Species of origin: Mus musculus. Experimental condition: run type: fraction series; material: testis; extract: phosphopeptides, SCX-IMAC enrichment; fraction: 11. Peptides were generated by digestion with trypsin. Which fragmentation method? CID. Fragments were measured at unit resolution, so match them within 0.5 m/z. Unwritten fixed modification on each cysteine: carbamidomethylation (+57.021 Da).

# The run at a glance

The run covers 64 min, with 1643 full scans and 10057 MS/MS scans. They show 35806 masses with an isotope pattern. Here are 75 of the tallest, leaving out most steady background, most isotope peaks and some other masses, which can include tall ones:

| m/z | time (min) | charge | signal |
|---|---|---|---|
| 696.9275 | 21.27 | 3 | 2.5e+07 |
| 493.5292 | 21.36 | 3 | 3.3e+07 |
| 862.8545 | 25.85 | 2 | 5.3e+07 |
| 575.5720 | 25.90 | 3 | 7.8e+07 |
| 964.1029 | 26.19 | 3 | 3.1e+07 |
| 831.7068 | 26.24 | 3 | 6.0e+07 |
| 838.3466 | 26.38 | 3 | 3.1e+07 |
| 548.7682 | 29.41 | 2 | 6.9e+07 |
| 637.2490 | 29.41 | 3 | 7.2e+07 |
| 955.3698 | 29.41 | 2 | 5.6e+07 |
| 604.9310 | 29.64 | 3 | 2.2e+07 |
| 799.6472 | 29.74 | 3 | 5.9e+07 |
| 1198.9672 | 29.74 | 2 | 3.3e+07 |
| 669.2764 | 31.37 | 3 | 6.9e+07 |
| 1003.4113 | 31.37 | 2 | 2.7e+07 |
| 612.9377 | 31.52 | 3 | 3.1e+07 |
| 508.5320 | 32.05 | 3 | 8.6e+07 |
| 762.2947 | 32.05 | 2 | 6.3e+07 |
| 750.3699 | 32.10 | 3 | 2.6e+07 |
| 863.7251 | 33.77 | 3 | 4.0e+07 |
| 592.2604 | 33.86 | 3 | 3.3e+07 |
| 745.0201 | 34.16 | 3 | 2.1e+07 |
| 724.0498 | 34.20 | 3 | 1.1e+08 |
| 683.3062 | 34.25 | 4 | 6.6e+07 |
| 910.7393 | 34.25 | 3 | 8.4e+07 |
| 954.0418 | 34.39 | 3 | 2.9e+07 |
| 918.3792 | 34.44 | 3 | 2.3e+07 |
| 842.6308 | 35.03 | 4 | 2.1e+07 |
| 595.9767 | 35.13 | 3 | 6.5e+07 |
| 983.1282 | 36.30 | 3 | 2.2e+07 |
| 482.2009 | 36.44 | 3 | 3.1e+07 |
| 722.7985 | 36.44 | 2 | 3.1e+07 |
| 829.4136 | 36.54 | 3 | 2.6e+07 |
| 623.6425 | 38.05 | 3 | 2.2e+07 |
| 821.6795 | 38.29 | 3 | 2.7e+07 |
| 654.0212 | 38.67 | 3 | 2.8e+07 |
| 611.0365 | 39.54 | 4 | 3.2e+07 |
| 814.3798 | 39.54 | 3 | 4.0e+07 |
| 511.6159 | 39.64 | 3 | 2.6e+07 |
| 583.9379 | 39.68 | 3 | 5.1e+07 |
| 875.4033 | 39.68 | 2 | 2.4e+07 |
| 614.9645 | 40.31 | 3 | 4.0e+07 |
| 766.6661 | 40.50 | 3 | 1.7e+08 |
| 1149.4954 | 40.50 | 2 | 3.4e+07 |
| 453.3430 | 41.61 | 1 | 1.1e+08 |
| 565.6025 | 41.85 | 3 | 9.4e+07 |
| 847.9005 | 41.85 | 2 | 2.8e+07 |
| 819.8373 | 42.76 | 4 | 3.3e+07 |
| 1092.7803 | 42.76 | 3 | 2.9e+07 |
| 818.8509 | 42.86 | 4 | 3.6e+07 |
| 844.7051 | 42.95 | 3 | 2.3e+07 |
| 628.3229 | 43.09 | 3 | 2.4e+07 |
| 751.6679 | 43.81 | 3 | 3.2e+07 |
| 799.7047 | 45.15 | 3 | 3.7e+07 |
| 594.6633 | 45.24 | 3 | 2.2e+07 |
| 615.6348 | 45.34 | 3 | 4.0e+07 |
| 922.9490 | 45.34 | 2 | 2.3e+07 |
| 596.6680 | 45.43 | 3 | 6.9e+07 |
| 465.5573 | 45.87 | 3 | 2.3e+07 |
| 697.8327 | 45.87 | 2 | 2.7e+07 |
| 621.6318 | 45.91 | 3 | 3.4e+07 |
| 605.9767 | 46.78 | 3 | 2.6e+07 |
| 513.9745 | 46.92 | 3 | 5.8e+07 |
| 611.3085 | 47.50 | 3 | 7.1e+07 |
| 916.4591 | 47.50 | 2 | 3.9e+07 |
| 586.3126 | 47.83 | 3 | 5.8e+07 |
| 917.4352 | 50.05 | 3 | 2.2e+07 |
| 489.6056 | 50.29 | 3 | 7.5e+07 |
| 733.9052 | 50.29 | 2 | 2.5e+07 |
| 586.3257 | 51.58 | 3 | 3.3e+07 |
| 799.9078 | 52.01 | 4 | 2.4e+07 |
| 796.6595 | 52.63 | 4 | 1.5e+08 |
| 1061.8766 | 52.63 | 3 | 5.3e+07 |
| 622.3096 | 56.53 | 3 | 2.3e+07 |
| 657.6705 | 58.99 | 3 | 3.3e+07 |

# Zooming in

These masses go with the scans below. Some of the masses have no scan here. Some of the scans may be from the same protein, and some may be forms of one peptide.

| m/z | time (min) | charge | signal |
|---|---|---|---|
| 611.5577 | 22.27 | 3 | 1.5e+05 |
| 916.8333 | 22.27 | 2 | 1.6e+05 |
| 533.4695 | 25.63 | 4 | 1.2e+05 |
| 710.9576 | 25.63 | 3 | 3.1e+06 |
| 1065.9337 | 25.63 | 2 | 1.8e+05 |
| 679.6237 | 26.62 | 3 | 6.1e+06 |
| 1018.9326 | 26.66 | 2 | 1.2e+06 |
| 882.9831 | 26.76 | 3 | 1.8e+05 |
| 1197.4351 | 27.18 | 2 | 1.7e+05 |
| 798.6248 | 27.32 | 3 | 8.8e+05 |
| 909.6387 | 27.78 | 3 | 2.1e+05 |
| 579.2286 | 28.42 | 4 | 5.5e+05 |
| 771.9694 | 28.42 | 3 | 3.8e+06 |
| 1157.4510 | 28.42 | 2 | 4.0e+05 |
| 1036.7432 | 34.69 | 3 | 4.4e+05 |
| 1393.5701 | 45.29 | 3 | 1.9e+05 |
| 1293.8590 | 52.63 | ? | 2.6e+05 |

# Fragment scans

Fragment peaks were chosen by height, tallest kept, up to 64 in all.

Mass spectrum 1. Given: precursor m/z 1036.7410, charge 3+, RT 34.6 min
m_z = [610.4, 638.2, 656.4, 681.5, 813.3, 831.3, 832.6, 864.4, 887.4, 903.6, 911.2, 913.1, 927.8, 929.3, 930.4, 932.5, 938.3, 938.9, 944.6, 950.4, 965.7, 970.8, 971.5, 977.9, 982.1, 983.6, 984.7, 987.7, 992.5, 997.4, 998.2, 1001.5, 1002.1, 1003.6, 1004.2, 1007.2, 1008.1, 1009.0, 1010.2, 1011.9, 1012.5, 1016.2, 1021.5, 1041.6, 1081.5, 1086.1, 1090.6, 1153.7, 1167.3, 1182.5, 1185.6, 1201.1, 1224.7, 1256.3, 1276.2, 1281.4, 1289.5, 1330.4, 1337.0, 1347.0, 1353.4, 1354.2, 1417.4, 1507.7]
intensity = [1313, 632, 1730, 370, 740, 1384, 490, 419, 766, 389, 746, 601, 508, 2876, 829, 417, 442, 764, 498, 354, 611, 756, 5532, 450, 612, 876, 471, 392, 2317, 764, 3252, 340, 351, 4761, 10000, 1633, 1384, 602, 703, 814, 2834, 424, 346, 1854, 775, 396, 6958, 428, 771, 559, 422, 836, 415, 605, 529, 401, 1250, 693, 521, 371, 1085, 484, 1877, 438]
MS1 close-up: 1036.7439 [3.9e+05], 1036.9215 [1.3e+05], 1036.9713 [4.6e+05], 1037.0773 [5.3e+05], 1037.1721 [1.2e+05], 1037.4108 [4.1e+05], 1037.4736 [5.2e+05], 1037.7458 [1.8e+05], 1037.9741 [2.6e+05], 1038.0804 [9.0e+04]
Sequences that fit: {"VS[Phospho]DSESEDPPRPQAS[Phospho]DSES[Phospho]EELPKPR": 0.25, "VS[Phospho]DSESEDPPRPQAS[Phospho]DS[Phospho]ESEELPKPR": 0.20, "VSDS[Phospho]ESEDPPRPQAS[Phospho]DSES[Phospho]EELPKPR": 0.10, "VS[Phospho]DSESEDPPRPQASDS[Phospho]ES[Phospho]EELPKPR": 0.10}
Labelled peaks (top candidate): [(610.4, "y_5"), (1090.6, "y_18(2+)"), (1256.3, "y_21(2+) +SED"), (1185.6, "b_20(2+)"), (1153.7, "y_10-H3PO4"), (944.6, "y_16-H3PO4(2+)"), (1041.6, "y_18-H3PO4(2+)"), (831.3, "b_8-H3PO4"), (911.2, "b_8-H2O"), (1201.1, "b_21-H3PO4(2+)"), (929.3, "b_8 or b_16(2+)"), (1004.2, "precursor-H3PO4(3+)")]

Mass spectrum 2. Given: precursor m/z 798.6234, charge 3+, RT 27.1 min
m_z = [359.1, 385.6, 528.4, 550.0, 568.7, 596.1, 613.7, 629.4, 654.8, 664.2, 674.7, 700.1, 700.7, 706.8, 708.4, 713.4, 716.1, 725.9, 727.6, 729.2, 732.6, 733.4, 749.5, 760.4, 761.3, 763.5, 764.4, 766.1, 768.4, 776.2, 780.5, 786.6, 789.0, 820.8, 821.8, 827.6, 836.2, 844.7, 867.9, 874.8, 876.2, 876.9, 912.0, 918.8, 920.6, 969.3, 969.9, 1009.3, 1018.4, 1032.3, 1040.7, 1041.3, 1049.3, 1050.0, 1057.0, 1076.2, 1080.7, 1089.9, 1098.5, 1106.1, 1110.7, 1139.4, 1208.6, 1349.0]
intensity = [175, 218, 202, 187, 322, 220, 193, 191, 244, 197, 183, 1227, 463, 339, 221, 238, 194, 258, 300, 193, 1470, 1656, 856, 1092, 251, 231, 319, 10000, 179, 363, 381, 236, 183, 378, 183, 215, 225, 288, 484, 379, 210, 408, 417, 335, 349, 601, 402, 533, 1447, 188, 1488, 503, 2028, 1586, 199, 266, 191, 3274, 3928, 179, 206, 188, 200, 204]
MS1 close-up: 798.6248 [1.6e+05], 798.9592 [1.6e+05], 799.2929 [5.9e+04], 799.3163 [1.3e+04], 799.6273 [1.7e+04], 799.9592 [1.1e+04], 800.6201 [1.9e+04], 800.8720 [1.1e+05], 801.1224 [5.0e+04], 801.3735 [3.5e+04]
Sequences that fit: {"VVCDADDS[Phospho]DSDVVS[Phospho]DKS[Phospho]GKR": 0.35, "VVCDADDS[Phospho]DS[Phospho]DVVSDKS[Phospho]GKR": 0.35, "VVCDADDSDS[Phospho]DVVS[Phospho]DKS[Phospho]GKR": 0.15, "VVCDADDS[Phospho]DS[Phospho]DVVS[Phospho]DKSGKR": 0.10}
Labelled peaks (top candidate): [(385.6, "y_6(2+)"), (867.9, "y_14(2+)"), (1098.5, "y_18(2+)"), (732.6, "y_18(3+)"), (876.2, "y_15-H3PO4(2+)"), (912.0, "y_16-H3PO4(2+)"), (1049.3, "y_18-H3PO4(2+)"), (700.1, "y_18-H3PO4(3+)"), (1018.4, "y_17(2+) or y_8-H2O"), (766.1, "precursor-H3PO4(3+)")]

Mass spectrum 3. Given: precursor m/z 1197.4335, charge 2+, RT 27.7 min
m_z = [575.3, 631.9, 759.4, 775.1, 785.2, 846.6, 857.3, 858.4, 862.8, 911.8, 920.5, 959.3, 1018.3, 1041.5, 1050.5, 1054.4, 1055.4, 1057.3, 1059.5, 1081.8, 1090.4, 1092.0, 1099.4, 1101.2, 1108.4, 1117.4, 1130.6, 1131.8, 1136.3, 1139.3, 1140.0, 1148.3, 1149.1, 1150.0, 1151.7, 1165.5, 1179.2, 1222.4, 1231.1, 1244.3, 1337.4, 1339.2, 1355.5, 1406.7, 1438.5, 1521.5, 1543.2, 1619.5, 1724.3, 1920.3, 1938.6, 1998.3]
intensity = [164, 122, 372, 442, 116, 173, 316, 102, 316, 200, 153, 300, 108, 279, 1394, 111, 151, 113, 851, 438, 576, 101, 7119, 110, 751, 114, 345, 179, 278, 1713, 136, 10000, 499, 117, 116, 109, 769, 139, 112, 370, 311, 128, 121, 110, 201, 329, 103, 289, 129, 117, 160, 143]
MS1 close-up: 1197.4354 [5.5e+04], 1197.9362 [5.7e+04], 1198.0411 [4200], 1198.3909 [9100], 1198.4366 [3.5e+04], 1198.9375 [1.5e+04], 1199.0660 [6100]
Sequences that fit: {"VVCDADDS[Phospho]DS[Phospho]DVVS[Phospho]DKSGKR": 0.65, "VVCDADDS[Phospho]DS[Phospho]DVVSDKS[Phospho]GKR": 0.20}
Labelled peaks (top candidate): [(575.3, "y_5"), (857.3, "y_7 +S[Phospho]D"), (1055.4, "y_9 +VV"), (1337.4, "y_11 +S[Phospho]D"), (1619.5, "y_13 +S[Phospho]D"), (775.1, "b_7"), (1438.5, "b_12"), (759.4, "y_7-H3PO4"), (858.4, "y_8-H3PO4"), (1521.5, "y_13-H3PO4"), (1099.4, "y_19-H3PO4(2+)"), (959.3, "b_9-H3PO4"), (1139.3, "y_19-H2O(2+) or y_19-NH3(2+)"), (1148.3, "precursor-H3PO4(2+)")]

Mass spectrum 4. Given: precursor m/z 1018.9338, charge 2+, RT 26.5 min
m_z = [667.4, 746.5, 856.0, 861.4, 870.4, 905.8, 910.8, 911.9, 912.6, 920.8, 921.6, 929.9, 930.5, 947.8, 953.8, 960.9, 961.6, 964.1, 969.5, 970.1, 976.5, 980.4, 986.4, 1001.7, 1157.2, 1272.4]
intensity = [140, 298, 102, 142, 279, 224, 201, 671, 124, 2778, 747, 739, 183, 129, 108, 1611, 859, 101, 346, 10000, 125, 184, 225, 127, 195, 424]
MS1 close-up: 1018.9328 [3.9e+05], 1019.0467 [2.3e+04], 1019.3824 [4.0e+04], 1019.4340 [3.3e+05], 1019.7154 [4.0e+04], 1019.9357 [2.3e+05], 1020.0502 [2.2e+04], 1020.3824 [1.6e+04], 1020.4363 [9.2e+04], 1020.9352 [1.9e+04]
Sequences that fit: {"KAAVLS[Phospho]DS[Phospho]EDDAGNASAKK": 0.90}
Labelled peaks: [(746.5, "y_8"), (1272.4, "y_12"), (870.4, "y_17-H3PO4(2+)"), (905.8, "y_18-H3PO4(2+)"), (667.4, "b_7-H3PO4"), (970.1, "precursor-H3PO4(2+)")]

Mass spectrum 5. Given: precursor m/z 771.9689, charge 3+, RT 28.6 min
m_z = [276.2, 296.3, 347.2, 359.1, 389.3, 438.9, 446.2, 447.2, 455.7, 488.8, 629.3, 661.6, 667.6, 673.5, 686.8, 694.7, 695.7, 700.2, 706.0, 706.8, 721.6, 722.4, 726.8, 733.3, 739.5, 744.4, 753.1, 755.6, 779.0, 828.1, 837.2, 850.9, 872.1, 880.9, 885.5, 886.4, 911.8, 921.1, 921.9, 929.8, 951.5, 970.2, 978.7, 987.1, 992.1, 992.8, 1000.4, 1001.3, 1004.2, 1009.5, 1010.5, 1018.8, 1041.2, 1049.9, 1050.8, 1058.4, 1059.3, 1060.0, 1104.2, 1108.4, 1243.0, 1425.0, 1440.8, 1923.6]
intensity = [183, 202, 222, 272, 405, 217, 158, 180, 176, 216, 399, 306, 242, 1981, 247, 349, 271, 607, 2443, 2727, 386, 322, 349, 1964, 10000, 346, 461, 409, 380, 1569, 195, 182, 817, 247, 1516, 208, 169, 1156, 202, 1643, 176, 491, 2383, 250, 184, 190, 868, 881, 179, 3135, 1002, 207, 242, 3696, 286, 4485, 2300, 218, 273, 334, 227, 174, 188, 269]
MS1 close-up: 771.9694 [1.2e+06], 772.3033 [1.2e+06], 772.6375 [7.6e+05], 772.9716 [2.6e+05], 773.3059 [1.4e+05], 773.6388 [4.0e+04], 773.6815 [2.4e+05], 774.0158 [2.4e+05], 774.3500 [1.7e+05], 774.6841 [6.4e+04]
Sequences that fit: {"VVCDADDS[Phospho]DS[Phospho]DVVSDKSGKR": 0.90, "VVCDADDS[Phospho]DSDVVS[Phospho]DKSGKR": 0.05}
Labelled peaks (top candidate): [(447.2, "y_4"), (389.3, "y_7(2+) +SDK"), (438.9, "y_8(2+) +V"), (629.3, "y_11(2+) +S[Phospho]DV"), (686.8, "y_12(2+) +D"), (828.1, "y_14(2+) +DS[Phospho]"), (921.1, "y_16(2+) +AD"), (978.7, "y_17(2+) +D"), (1058.4, "y_18(2+) +C"), (706.0, "y_18(3+)"), (1108.4, "y_19(2+) +V"), (359.1, "b_3 +VVC"), (721.6, "y_13-H3PO4(2+)"), (779.0, "y_14-H3PO4(2+)"), (872.1, "y_16-H3PO4(2+)"), (929.8, "y_17-H3PO4(2+)"), (1009.5, "y_18-H3PO4(2+)"), (673.5, "y_6-NH3 or y_18-H3PO4(3+)"), (733.3, "y_19-H2O(3+) or y_19-NH3(3+)"), (885.5, "y_15(2+) or b_16-H3PO4(2+)"), (739.5, "precursor-H3PO4(3+)")]

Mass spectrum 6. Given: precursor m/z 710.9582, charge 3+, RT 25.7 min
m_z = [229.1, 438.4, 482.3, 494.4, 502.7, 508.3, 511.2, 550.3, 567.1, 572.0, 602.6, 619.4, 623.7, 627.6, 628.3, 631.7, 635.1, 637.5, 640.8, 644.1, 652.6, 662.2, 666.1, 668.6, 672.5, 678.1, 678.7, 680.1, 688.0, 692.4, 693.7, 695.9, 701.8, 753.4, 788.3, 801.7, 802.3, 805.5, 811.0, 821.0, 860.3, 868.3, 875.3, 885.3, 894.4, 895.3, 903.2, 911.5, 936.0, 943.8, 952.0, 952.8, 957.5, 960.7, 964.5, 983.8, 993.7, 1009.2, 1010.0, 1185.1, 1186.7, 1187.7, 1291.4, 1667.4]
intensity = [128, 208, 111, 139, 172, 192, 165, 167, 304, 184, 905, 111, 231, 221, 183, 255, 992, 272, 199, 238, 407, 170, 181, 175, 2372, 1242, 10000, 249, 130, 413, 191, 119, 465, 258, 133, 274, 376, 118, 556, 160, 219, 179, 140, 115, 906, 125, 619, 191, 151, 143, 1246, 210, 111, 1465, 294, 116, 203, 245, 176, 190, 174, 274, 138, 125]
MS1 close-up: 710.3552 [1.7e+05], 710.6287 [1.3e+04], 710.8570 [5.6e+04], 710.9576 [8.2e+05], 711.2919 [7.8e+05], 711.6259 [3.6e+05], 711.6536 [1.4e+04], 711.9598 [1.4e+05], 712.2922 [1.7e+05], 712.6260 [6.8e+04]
Sequences that fit: {"IDS[Phospho]DDDEEKEGDEEKVAK": 0.99}
Labelled peaks: [(438.4, "y_8(2+)"), (567.1, "y_10(2+) +KE"), (631.7, "y_11(2+) +E"), (753.4, "y_13(2+) +DE"), (811.0, "y_14(2+) +D"), (952.0, "y_16(2+) +S[Phospho]D"), (635.1, "y_16(3+)"), (1009.2, "y_17(2+) +D"), (903.2, "y_16-H3PO4(2+)"), (602.6, "y_16-H3PO4(3+)"), (960.7, "y_17-H3PO4(2+)"), (678.7, "precursor-H3PO4(3+)")]

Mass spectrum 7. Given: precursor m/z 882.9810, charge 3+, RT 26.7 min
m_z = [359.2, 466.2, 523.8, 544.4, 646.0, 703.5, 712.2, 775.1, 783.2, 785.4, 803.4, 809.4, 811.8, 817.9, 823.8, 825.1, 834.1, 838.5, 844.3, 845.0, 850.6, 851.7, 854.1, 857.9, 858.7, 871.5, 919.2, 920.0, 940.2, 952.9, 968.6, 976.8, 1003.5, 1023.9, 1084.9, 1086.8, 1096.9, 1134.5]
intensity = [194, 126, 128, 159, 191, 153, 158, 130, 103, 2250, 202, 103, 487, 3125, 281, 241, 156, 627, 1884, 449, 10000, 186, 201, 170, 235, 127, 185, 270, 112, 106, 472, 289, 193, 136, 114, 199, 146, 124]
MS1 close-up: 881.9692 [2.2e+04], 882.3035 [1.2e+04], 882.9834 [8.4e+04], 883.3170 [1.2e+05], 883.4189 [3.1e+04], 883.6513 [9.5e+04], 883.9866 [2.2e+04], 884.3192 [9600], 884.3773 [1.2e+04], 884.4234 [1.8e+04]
Sequences that fit: {"GRS[Phospho]TDDYS[Phospho]EADEDDEEEGKPSR": 0.70, "GRST[Phospho]DDYS[Phospho]EADEDDEEEGKPSR": 0.15}
Labelled peaks (top candidate): [(803.4, "y_14(2+)"), (968.6, "y_16(2+) +YS[Phospho]"), (858.7, "b_14(2+)"), (825.1, "b_21(3+)"), (785.4, "y_7-NH3"), (976.8, "y_17-H3PO4(2+)"), (850.6, "precursor-H3PO4(3+)")]

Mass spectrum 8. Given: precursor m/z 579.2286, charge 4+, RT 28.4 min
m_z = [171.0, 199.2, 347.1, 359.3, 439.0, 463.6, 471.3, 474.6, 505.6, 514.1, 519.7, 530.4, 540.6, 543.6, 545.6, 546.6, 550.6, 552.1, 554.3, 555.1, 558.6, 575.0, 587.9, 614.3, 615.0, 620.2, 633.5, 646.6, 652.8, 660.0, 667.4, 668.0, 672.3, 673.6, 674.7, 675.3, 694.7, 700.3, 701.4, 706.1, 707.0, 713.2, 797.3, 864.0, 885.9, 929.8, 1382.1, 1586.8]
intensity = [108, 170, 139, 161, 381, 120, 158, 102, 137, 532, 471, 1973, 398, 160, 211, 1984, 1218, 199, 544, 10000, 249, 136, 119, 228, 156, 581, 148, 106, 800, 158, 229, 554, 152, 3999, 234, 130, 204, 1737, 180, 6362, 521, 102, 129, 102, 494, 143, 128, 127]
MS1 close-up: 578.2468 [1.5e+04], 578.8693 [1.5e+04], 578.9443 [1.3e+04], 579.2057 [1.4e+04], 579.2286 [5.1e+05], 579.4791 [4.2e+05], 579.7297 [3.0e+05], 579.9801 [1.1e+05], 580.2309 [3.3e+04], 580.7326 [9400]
Sequences that fit: {"VVCDADDSDS[Phospho]DVVSDKS[Phospho]GKR": 0.20, "VVCDADDSDS[Phospho]DVVS[Phospho]DKSGKR": 0.20, "VVCDADDS[Phospho]DS[Phospho]DVVSDKSGKR": 0.20, "VVCDADDSDSDVVS[Phospho]DKS[Phospho]GKR": 0.10}
Labelled peaks (top candidate): [(514.1, "y_13(3+)"), (614.3, "y_16(3+) +ADD"), (652.8, "y_17(3+) +D"), (706.1, "y_18(3+) +C"), (673.6, "y_18-H3PO4(3+)"), (546.6, "y_14-H2O(3+) or y_14-NH3(3+)"), (700.3, "y_18-H2O(3+) or y_18-NH3(3+)"), (555.1, "precursor-H3PO4(4+)")]

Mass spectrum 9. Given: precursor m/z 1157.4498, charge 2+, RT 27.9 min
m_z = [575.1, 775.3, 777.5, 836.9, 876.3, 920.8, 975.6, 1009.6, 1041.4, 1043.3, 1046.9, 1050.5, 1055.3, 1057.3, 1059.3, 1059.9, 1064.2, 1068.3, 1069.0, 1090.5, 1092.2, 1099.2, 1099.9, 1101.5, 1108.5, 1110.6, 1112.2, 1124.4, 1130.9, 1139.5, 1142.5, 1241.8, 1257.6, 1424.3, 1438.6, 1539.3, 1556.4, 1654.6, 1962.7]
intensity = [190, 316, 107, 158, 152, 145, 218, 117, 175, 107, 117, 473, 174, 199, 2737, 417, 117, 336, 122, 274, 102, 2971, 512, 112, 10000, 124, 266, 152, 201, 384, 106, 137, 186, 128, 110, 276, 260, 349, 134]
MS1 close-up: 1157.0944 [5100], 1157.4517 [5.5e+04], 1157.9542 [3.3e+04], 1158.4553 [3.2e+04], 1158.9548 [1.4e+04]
Sequences that fit: {"VVCDADDS[Phospho]DS[Phospho]DVVSDKSGKR": 0.98}
Labelled peaks: [(975.6, "y_9"), (1090.5, "y_10 +D"), (1654.6, "y_14"), (775.3, "b_7"), (1556.4, "y_14-H3PO4"), (1059.3, "y_19-H3PO4(2+)"), (1099.2, "y_19-H2O(2+)"), (1108.5, "precursor-H3PO4(2+)")]

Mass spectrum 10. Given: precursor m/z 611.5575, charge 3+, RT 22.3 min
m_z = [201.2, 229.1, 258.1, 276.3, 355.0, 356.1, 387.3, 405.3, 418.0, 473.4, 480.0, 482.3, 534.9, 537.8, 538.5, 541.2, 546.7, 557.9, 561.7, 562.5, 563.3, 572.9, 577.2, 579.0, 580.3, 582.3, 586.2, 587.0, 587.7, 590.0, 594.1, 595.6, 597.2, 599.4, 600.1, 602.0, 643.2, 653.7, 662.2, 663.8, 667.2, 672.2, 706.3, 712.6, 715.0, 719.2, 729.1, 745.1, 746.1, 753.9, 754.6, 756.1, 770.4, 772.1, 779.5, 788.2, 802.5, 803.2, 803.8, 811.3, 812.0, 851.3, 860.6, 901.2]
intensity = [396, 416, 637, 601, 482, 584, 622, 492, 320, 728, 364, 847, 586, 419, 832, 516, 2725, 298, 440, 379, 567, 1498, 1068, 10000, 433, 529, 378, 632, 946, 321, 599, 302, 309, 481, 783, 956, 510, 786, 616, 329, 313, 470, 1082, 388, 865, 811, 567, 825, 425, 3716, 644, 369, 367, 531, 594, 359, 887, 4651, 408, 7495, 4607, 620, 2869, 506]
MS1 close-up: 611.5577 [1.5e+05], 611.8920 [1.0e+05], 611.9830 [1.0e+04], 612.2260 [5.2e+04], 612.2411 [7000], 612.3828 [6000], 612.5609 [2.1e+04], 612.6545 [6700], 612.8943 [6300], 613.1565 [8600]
Against scan 6, this peptide measures about 298.20 Da lighter. Moved by the same mass, divided by the ion's charge: that scan's y_11(2+) to 482.3 (y_8(2+) here), y_16(2+) to 803.2 (y_13(2+) here), y_17(2+) to 860.6 (y_14(2+) here).
Sequences that fit: {"IDS[Phospho]DDDEEKEGDEEK": 0.99}
Labelled peaks: [(276.3, "y_2 +EK"), (405.3, "y_3 +E"), (577.2, "y_5 +GD"), (706.3, "y_6 +E"), (482.3, "y_8(2+) +EK"), (546.7, "y_9(2+) +E"), (719.2, "y_12(2+) +DDD"), (803.2, "y_13(2+) +S[Phospho]"), (860.6, "y_14(2+) +D"), (229.1, "b_2 +ID"), (715.0, "b_12(2+)"), (753.9, "y_13-H3PO4(2+)"), (811.3, "y_14-H3PO4(2+)"), (643.2, "b_6-H3PO4"), (901.2, "b_8-H3PO4"), (201.2, "a_2"), (579.0, "precursor-H3PO4(3+)")]

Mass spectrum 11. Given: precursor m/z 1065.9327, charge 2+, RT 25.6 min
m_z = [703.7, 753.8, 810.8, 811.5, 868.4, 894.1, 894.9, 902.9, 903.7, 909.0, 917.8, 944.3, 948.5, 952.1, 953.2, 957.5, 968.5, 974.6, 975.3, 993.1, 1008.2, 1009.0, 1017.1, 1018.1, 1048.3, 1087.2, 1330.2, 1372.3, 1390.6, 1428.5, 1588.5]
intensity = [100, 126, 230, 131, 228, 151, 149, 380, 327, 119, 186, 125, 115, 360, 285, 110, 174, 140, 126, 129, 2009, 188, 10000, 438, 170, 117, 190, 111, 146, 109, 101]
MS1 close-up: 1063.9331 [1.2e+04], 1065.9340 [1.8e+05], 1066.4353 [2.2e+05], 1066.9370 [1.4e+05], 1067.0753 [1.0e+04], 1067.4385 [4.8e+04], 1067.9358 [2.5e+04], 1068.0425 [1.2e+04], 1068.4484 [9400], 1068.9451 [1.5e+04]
Sequences that fit: {"IDS[Phospho]DDDEEKEGDEEKVAK": 0.99}
Labelled peaks: [(810.8, "y_14(2+)"), (868.4, "y_15(2+) +D"), (952.1, "y_16(2+) +S[Phospho]"), (902.9, "y_16-H3PO4(2+)"), (1017.1, "precursor-H3PO4(2+)")]

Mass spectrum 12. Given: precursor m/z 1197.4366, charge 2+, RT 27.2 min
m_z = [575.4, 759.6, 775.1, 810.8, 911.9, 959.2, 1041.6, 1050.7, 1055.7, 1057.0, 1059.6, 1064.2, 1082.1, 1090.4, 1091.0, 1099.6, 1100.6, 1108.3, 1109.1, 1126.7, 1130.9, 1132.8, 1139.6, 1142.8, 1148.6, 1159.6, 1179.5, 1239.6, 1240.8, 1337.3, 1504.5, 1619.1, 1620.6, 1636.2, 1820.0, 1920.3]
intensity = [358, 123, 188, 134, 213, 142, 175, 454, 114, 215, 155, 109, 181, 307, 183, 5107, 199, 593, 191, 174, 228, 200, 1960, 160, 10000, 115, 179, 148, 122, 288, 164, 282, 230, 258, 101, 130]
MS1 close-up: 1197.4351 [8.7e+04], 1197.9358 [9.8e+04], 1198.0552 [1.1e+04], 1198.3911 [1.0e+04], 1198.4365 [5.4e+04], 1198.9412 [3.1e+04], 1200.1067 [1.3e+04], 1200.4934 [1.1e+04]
Sequences that fit: {"VVCDADDS[Phospho]DS[Phospho]DVVS[Phospho]DKSGKR": 0.65, "VVCDADDS[Phospho]DS[Phospho]DVVSDKS[Phospho]GKR": 0.15}
Labelled peaks (top candidate): [(575.4, "y_5"), (1337.3, "y_11"), (1057.0, "b_9"), (1636.2, "y_14-H3PO4"), (911.9, "y_16-H3PO4(2+)"), (1139.6, "y_19-NH3(2+)"), (959.2, "b_9-H3PO4"), (1148.6, "precursor-H3PO4(2+)")]

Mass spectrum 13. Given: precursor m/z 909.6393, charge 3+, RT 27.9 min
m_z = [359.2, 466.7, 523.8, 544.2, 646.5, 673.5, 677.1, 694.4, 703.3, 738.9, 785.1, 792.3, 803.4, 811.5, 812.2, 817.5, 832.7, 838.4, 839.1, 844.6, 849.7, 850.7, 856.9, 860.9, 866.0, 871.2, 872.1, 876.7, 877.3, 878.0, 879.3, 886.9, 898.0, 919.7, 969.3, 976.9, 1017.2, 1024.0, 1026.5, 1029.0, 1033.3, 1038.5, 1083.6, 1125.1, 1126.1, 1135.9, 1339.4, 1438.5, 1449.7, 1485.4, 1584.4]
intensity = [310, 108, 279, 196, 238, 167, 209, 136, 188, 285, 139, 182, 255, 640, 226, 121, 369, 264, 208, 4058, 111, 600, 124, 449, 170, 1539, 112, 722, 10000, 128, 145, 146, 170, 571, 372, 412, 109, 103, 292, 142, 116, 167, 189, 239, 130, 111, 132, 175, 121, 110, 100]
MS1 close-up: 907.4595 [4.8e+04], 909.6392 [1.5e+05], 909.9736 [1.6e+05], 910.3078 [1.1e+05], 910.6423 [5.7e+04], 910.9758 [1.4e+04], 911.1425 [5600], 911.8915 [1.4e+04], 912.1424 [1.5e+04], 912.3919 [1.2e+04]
Sequences that fit: {"GRS[Phospho]T[Phospho]DDYS[Phospho]EADEDDEEEGKPSR": 0.95}
Labelled peaks: [(359.2, "y_3 +PSR"), (523.8, "y_9(2+)"), (738.9, "y_13(2+)"), (803.4, "y_14(2+) +E"), (677.1, "b_5"), (919.7, "y_16-H3PO4(2+)"), (976.9, "y_17-H3PO4(2+)"), (1125.1, "y_19-H3PO4(2+)"), (1339.4, "b_11-H3PO4"), (877.3, "precursor-H3PO4(3+)")]

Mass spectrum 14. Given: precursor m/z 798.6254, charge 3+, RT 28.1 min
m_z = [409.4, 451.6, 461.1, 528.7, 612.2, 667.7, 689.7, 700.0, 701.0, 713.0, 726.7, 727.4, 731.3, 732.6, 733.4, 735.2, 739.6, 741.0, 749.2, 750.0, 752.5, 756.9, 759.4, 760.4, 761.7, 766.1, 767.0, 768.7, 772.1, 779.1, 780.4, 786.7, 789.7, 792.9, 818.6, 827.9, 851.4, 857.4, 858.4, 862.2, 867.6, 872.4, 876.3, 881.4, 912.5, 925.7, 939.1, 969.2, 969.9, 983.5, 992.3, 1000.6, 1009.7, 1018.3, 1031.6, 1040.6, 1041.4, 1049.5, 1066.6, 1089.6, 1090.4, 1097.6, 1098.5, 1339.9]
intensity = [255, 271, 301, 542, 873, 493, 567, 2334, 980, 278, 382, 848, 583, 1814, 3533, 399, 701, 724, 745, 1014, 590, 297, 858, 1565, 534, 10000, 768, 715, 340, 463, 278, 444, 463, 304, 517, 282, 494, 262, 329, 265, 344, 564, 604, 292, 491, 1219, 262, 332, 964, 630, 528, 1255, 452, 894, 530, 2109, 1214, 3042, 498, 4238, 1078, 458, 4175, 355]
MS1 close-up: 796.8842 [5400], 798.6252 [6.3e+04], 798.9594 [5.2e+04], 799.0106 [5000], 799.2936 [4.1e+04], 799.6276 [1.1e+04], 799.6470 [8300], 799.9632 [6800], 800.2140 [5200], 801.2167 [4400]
Sequences that fit: {"VVCDADDS[Phospho]DS[Phospho]DVVSDKS[Phospho]GKR": 0.45, "VVCDADDS[Phospho]DS[Phospho]DVVS[Phospho]DKSGKR": 0.35}
Labelled peaks (top candidate): [(857.4, "y_7"), (1098.5, "y_18(2+)"), (732.6, "y_18(3+)"), (759.4, "y_7-H3PO4"), (858.4, "y_8-H3PO4"), (876.3, "y_15-H3PO4(2+)"), (1049.5, "y_18-H3PO4(2+)"), (1089.6, "y_18-H2O(2+)"), (760.4, "b_13-H2O(2+)"), (1018.3, "y_17(2+) or b_17(2+)"), (766.1, "precursor-H3PO4(3+)")]

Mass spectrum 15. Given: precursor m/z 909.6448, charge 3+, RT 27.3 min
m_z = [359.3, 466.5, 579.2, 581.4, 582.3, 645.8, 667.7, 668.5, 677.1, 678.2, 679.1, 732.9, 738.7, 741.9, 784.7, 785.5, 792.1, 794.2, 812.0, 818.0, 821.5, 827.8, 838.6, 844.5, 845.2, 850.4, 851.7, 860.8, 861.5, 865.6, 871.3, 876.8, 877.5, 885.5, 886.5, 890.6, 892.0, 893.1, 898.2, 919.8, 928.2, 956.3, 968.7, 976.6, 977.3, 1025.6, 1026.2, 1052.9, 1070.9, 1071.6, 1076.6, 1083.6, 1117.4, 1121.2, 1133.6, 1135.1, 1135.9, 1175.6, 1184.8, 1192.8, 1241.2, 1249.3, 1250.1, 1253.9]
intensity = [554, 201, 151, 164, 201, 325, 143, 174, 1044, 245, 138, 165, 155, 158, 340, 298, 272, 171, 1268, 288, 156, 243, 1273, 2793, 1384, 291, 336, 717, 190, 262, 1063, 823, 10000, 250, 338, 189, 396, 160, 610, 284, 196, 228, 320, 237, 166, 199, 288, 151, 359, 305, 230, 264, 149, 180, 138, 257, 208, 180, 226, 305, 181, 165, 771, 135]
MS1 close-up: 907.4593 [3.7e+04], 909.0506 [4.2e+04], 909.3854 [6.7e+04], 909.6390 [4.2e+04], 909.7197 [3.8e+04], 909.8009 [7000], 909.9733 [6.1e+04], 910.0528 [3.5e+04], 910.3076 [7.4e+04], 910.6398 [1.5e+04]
Sequences that fit: {"GRS[Phospho]T[Phospho]DDYS[Phospho]EADEDDEEEGKPSR": 0.45, "GRS[Phospho]T[Phospho]DDY[Phospho]SEADEDDEEEGKPSR": 0.10}
Labelled peaks (top candidate): [(359.3, "y_3 +PSR"), (645.8, "y_11(2+)"), (1026.2, "y_17(2+)"), (677.1, "b_5"), (877.5, "precursor-H3PO4(3+)"), (678.2, "b_5 13C")]

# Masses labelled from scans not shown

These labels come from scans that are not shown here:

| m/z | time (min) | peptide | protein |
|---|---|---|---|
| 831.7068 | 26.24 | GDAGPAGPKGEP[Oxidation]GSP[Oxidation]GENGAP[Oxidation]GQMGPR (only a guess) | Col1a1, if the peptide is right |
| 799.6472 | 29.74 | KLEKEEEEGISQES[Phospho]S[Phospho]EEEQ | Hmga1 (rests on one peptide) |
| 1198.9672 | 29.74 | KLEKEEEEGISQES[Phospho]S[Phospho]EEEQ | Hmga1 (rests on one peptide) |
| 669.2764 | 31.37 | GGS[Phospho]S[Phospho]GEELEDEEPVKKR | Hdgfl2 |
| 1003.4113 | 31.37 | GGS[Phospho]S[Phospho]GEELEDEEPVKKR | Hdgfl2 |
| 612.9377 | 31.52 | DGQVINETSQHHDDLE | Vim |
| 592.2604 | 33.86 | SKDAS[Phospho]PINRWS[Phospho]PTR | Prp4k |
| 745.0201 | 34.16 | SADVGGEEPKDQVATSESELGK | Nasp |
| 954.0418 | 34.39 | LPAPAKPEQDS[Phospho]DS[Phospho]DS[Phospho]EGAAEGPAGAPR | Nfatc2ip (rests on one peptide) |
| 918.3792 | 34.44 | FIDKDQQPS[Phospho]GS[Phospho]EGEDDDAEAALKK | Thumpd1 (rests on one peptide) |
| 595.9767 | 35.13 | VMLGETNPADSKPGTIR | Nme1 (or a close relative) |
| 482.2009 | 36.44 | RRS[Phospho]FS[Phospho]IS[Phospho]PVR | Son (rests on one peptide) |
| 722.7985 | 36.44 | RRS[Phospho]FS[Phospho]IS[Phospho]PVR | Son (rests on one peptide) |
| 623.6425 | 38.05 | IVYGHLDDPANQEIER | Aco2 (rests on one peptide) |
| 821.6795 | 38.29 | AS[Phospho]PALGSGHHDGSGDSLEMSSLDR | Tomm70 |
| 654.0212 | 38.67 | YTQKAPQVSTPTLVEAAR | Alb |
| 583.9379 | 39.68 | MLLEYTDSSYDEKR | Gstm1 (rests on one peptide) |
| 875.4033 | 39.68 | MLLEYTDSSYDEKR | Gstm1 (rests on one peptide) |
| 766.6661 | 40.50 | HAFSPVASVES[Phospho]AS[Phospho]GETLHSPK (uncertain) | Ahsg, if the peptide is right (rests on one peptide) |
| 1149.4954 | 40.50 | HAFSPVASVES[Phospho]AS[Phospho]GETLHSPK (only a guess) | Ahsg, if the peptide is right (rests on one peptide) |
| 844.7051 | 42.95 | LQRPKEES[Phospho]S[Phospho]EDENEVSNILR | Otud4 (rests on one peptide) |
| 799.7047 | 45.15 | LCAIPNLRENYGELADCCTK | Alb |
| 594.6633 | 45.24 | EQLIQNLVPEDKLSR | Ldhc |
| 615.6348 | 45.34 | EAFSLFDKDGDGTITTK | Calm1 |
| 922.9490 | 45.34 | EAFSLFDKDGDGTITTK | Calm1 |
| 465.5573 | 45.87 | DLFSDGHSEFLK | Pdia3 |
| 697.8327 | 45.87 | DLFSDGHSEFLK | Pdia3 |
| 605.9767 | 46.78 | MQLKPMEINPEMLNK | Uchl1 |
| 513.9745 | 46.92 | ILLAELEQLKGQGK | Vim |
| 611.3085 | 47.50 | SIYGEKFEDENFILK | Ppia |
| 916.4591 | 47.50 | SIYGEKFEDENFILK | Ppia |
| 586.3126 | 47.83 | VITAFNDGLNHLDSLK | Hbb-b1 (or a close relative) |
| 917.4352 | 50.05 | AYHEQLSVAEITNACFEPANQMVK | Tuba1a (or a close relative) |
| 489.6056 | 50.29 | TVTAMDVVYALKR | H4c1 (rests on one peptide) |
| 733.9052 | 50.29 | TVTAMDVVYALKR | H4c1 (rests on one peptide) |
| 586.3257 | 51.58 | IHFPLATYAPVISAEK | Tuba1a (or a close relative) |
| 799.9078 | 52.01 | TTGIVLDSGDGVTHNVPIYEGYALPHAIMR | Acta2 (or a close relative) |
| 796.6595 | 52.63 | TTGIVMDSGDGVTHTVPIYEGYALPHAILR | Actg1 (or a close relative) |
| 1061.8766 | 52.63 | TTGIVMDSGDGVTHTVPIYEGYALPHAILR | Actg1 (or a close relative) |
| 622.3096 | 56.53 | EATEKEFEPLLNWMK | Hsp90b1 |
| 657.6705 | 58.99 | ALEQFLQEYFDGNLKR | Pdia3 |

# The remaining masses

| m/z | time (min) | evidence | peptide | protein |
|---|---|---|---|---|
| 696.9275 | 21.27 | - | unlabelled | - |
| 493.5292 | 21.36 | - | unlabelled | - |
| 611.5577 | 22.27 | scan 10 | IDS[Phospho]DDDEEKEGDEEK | Iws1 |
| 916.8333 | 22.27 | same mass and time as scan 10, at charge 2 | IDS[Phospho]DDDEEKEGDEEK | Iws1 |
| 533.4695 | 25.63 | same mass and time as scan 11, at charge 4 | IDS[Phospho]DDDEEKEGDEEKVAK | Iws1 |
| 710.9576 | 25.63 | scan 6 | IDS[Phospho]DDDEEKEGDEEKVAK | Iws1 |
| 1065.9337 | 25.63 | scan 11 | IDS[Phospho]DDDEEKEGDEEKVAK | Iws1 |
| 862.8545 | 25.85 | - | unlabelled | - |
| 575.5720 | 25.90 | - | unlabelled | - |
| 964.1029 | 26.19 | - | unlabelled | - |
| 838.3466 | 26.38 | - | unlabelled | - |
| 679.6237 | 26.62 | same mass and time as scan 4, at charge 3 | KAAVLS[Phospho]DS[Phospho]EDDAGNASAKK | Iws1 |
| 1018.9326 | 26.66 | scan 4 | KAAVLS[Phospho]DS[Phospho]EDDAGNASAKK | Iws1 |
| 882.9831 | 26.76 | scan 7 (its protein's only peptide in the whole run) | GRS[Phospho]TDDYS[Phospho]EADEDDEEEGKPSR (site uncertain) | Rsf1 (rests on one peptide) |
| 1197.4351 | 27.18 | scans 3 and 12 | VVCDADDS[Phospho]DS[Phospho]DVVS[Phospho]DKSGKR (site uncertain) | Iws1 |
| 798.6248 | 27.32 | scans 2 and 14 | VVCDADDS[Phospho]DS[Phospho]DVVSDKS[Phospho]GKR (only a guess) | Iws1, if the peptide is right |
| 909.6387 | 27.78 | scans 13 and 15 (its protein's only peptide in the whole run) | GRS[Phospho]T[Phospho]DDYS[Phospho]EADEDDEEEGKPSR | Rsf1 (rests on one peptide) |
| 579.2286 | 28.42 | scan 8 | VVCDADDSDS[Phospho]DVVSDKS[Phospho]GKR (only a guess) | Iws1, if the peptide is right |
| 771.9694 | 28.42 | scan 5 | VVCDADDS[Phospho]DS[Phospho]DVVSDKSGKR (site uncertain) | Iws1 |
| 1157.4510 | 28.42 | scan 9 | VVCDADDS[Phospho]DS[Phospho]DVVSDKSGKR | Iws1 |
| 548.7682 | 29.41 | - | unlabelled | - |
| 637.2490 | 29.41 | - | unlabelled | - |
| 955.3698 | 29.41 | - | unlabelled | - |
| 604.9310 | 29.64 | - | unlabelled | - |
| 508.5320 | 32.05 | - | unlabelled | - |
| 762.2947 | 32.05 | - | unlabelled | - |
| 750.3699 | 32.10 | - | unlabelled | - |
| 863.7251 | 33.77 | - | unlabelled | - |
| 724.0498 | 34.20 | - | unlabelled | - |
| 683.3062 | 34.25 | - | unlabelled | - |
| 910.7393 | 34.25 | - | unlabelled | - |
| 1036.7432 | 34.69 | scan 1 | VS[Phospho]DSESEDPPRPQAS[Phospho]DSES[Phospho]EELPKPR (only a guess) | Iws1, if the peptide is right |
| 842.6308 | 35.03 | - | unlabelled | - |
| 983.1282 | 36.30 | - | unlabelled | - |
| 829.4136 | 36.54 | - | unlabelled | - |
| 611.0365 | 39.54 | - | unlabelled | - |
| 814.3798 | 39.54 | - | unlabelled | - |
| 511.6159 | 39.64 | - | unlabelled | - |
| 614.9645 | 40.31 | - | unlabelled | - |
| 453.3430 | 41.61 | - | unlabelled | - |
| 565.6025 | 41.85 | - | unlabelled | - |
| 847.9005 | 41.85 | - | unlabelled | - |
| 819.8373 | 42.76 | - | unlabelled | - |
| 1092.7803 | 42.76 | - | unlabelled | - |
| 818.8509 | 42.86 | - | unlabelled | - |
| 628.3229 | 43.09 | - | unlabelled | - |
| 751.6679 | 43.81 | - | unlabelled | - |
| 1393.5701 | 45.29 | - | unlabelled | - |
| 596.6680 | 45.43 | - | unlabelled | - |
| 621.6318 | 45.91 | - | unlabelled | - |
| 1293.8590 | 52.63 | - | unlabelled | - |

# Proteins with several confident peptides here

- Scans 2, 3, 4, 5, 6, 9, 10 and 11: 4 peptides of Protein IWS1 homolog (Iws1, Q8C1D8). These scans cover residues 319-336, 338-356 and 359-378 of its 766 residues. Scans 1, 8, 12 and 14 may belong here too.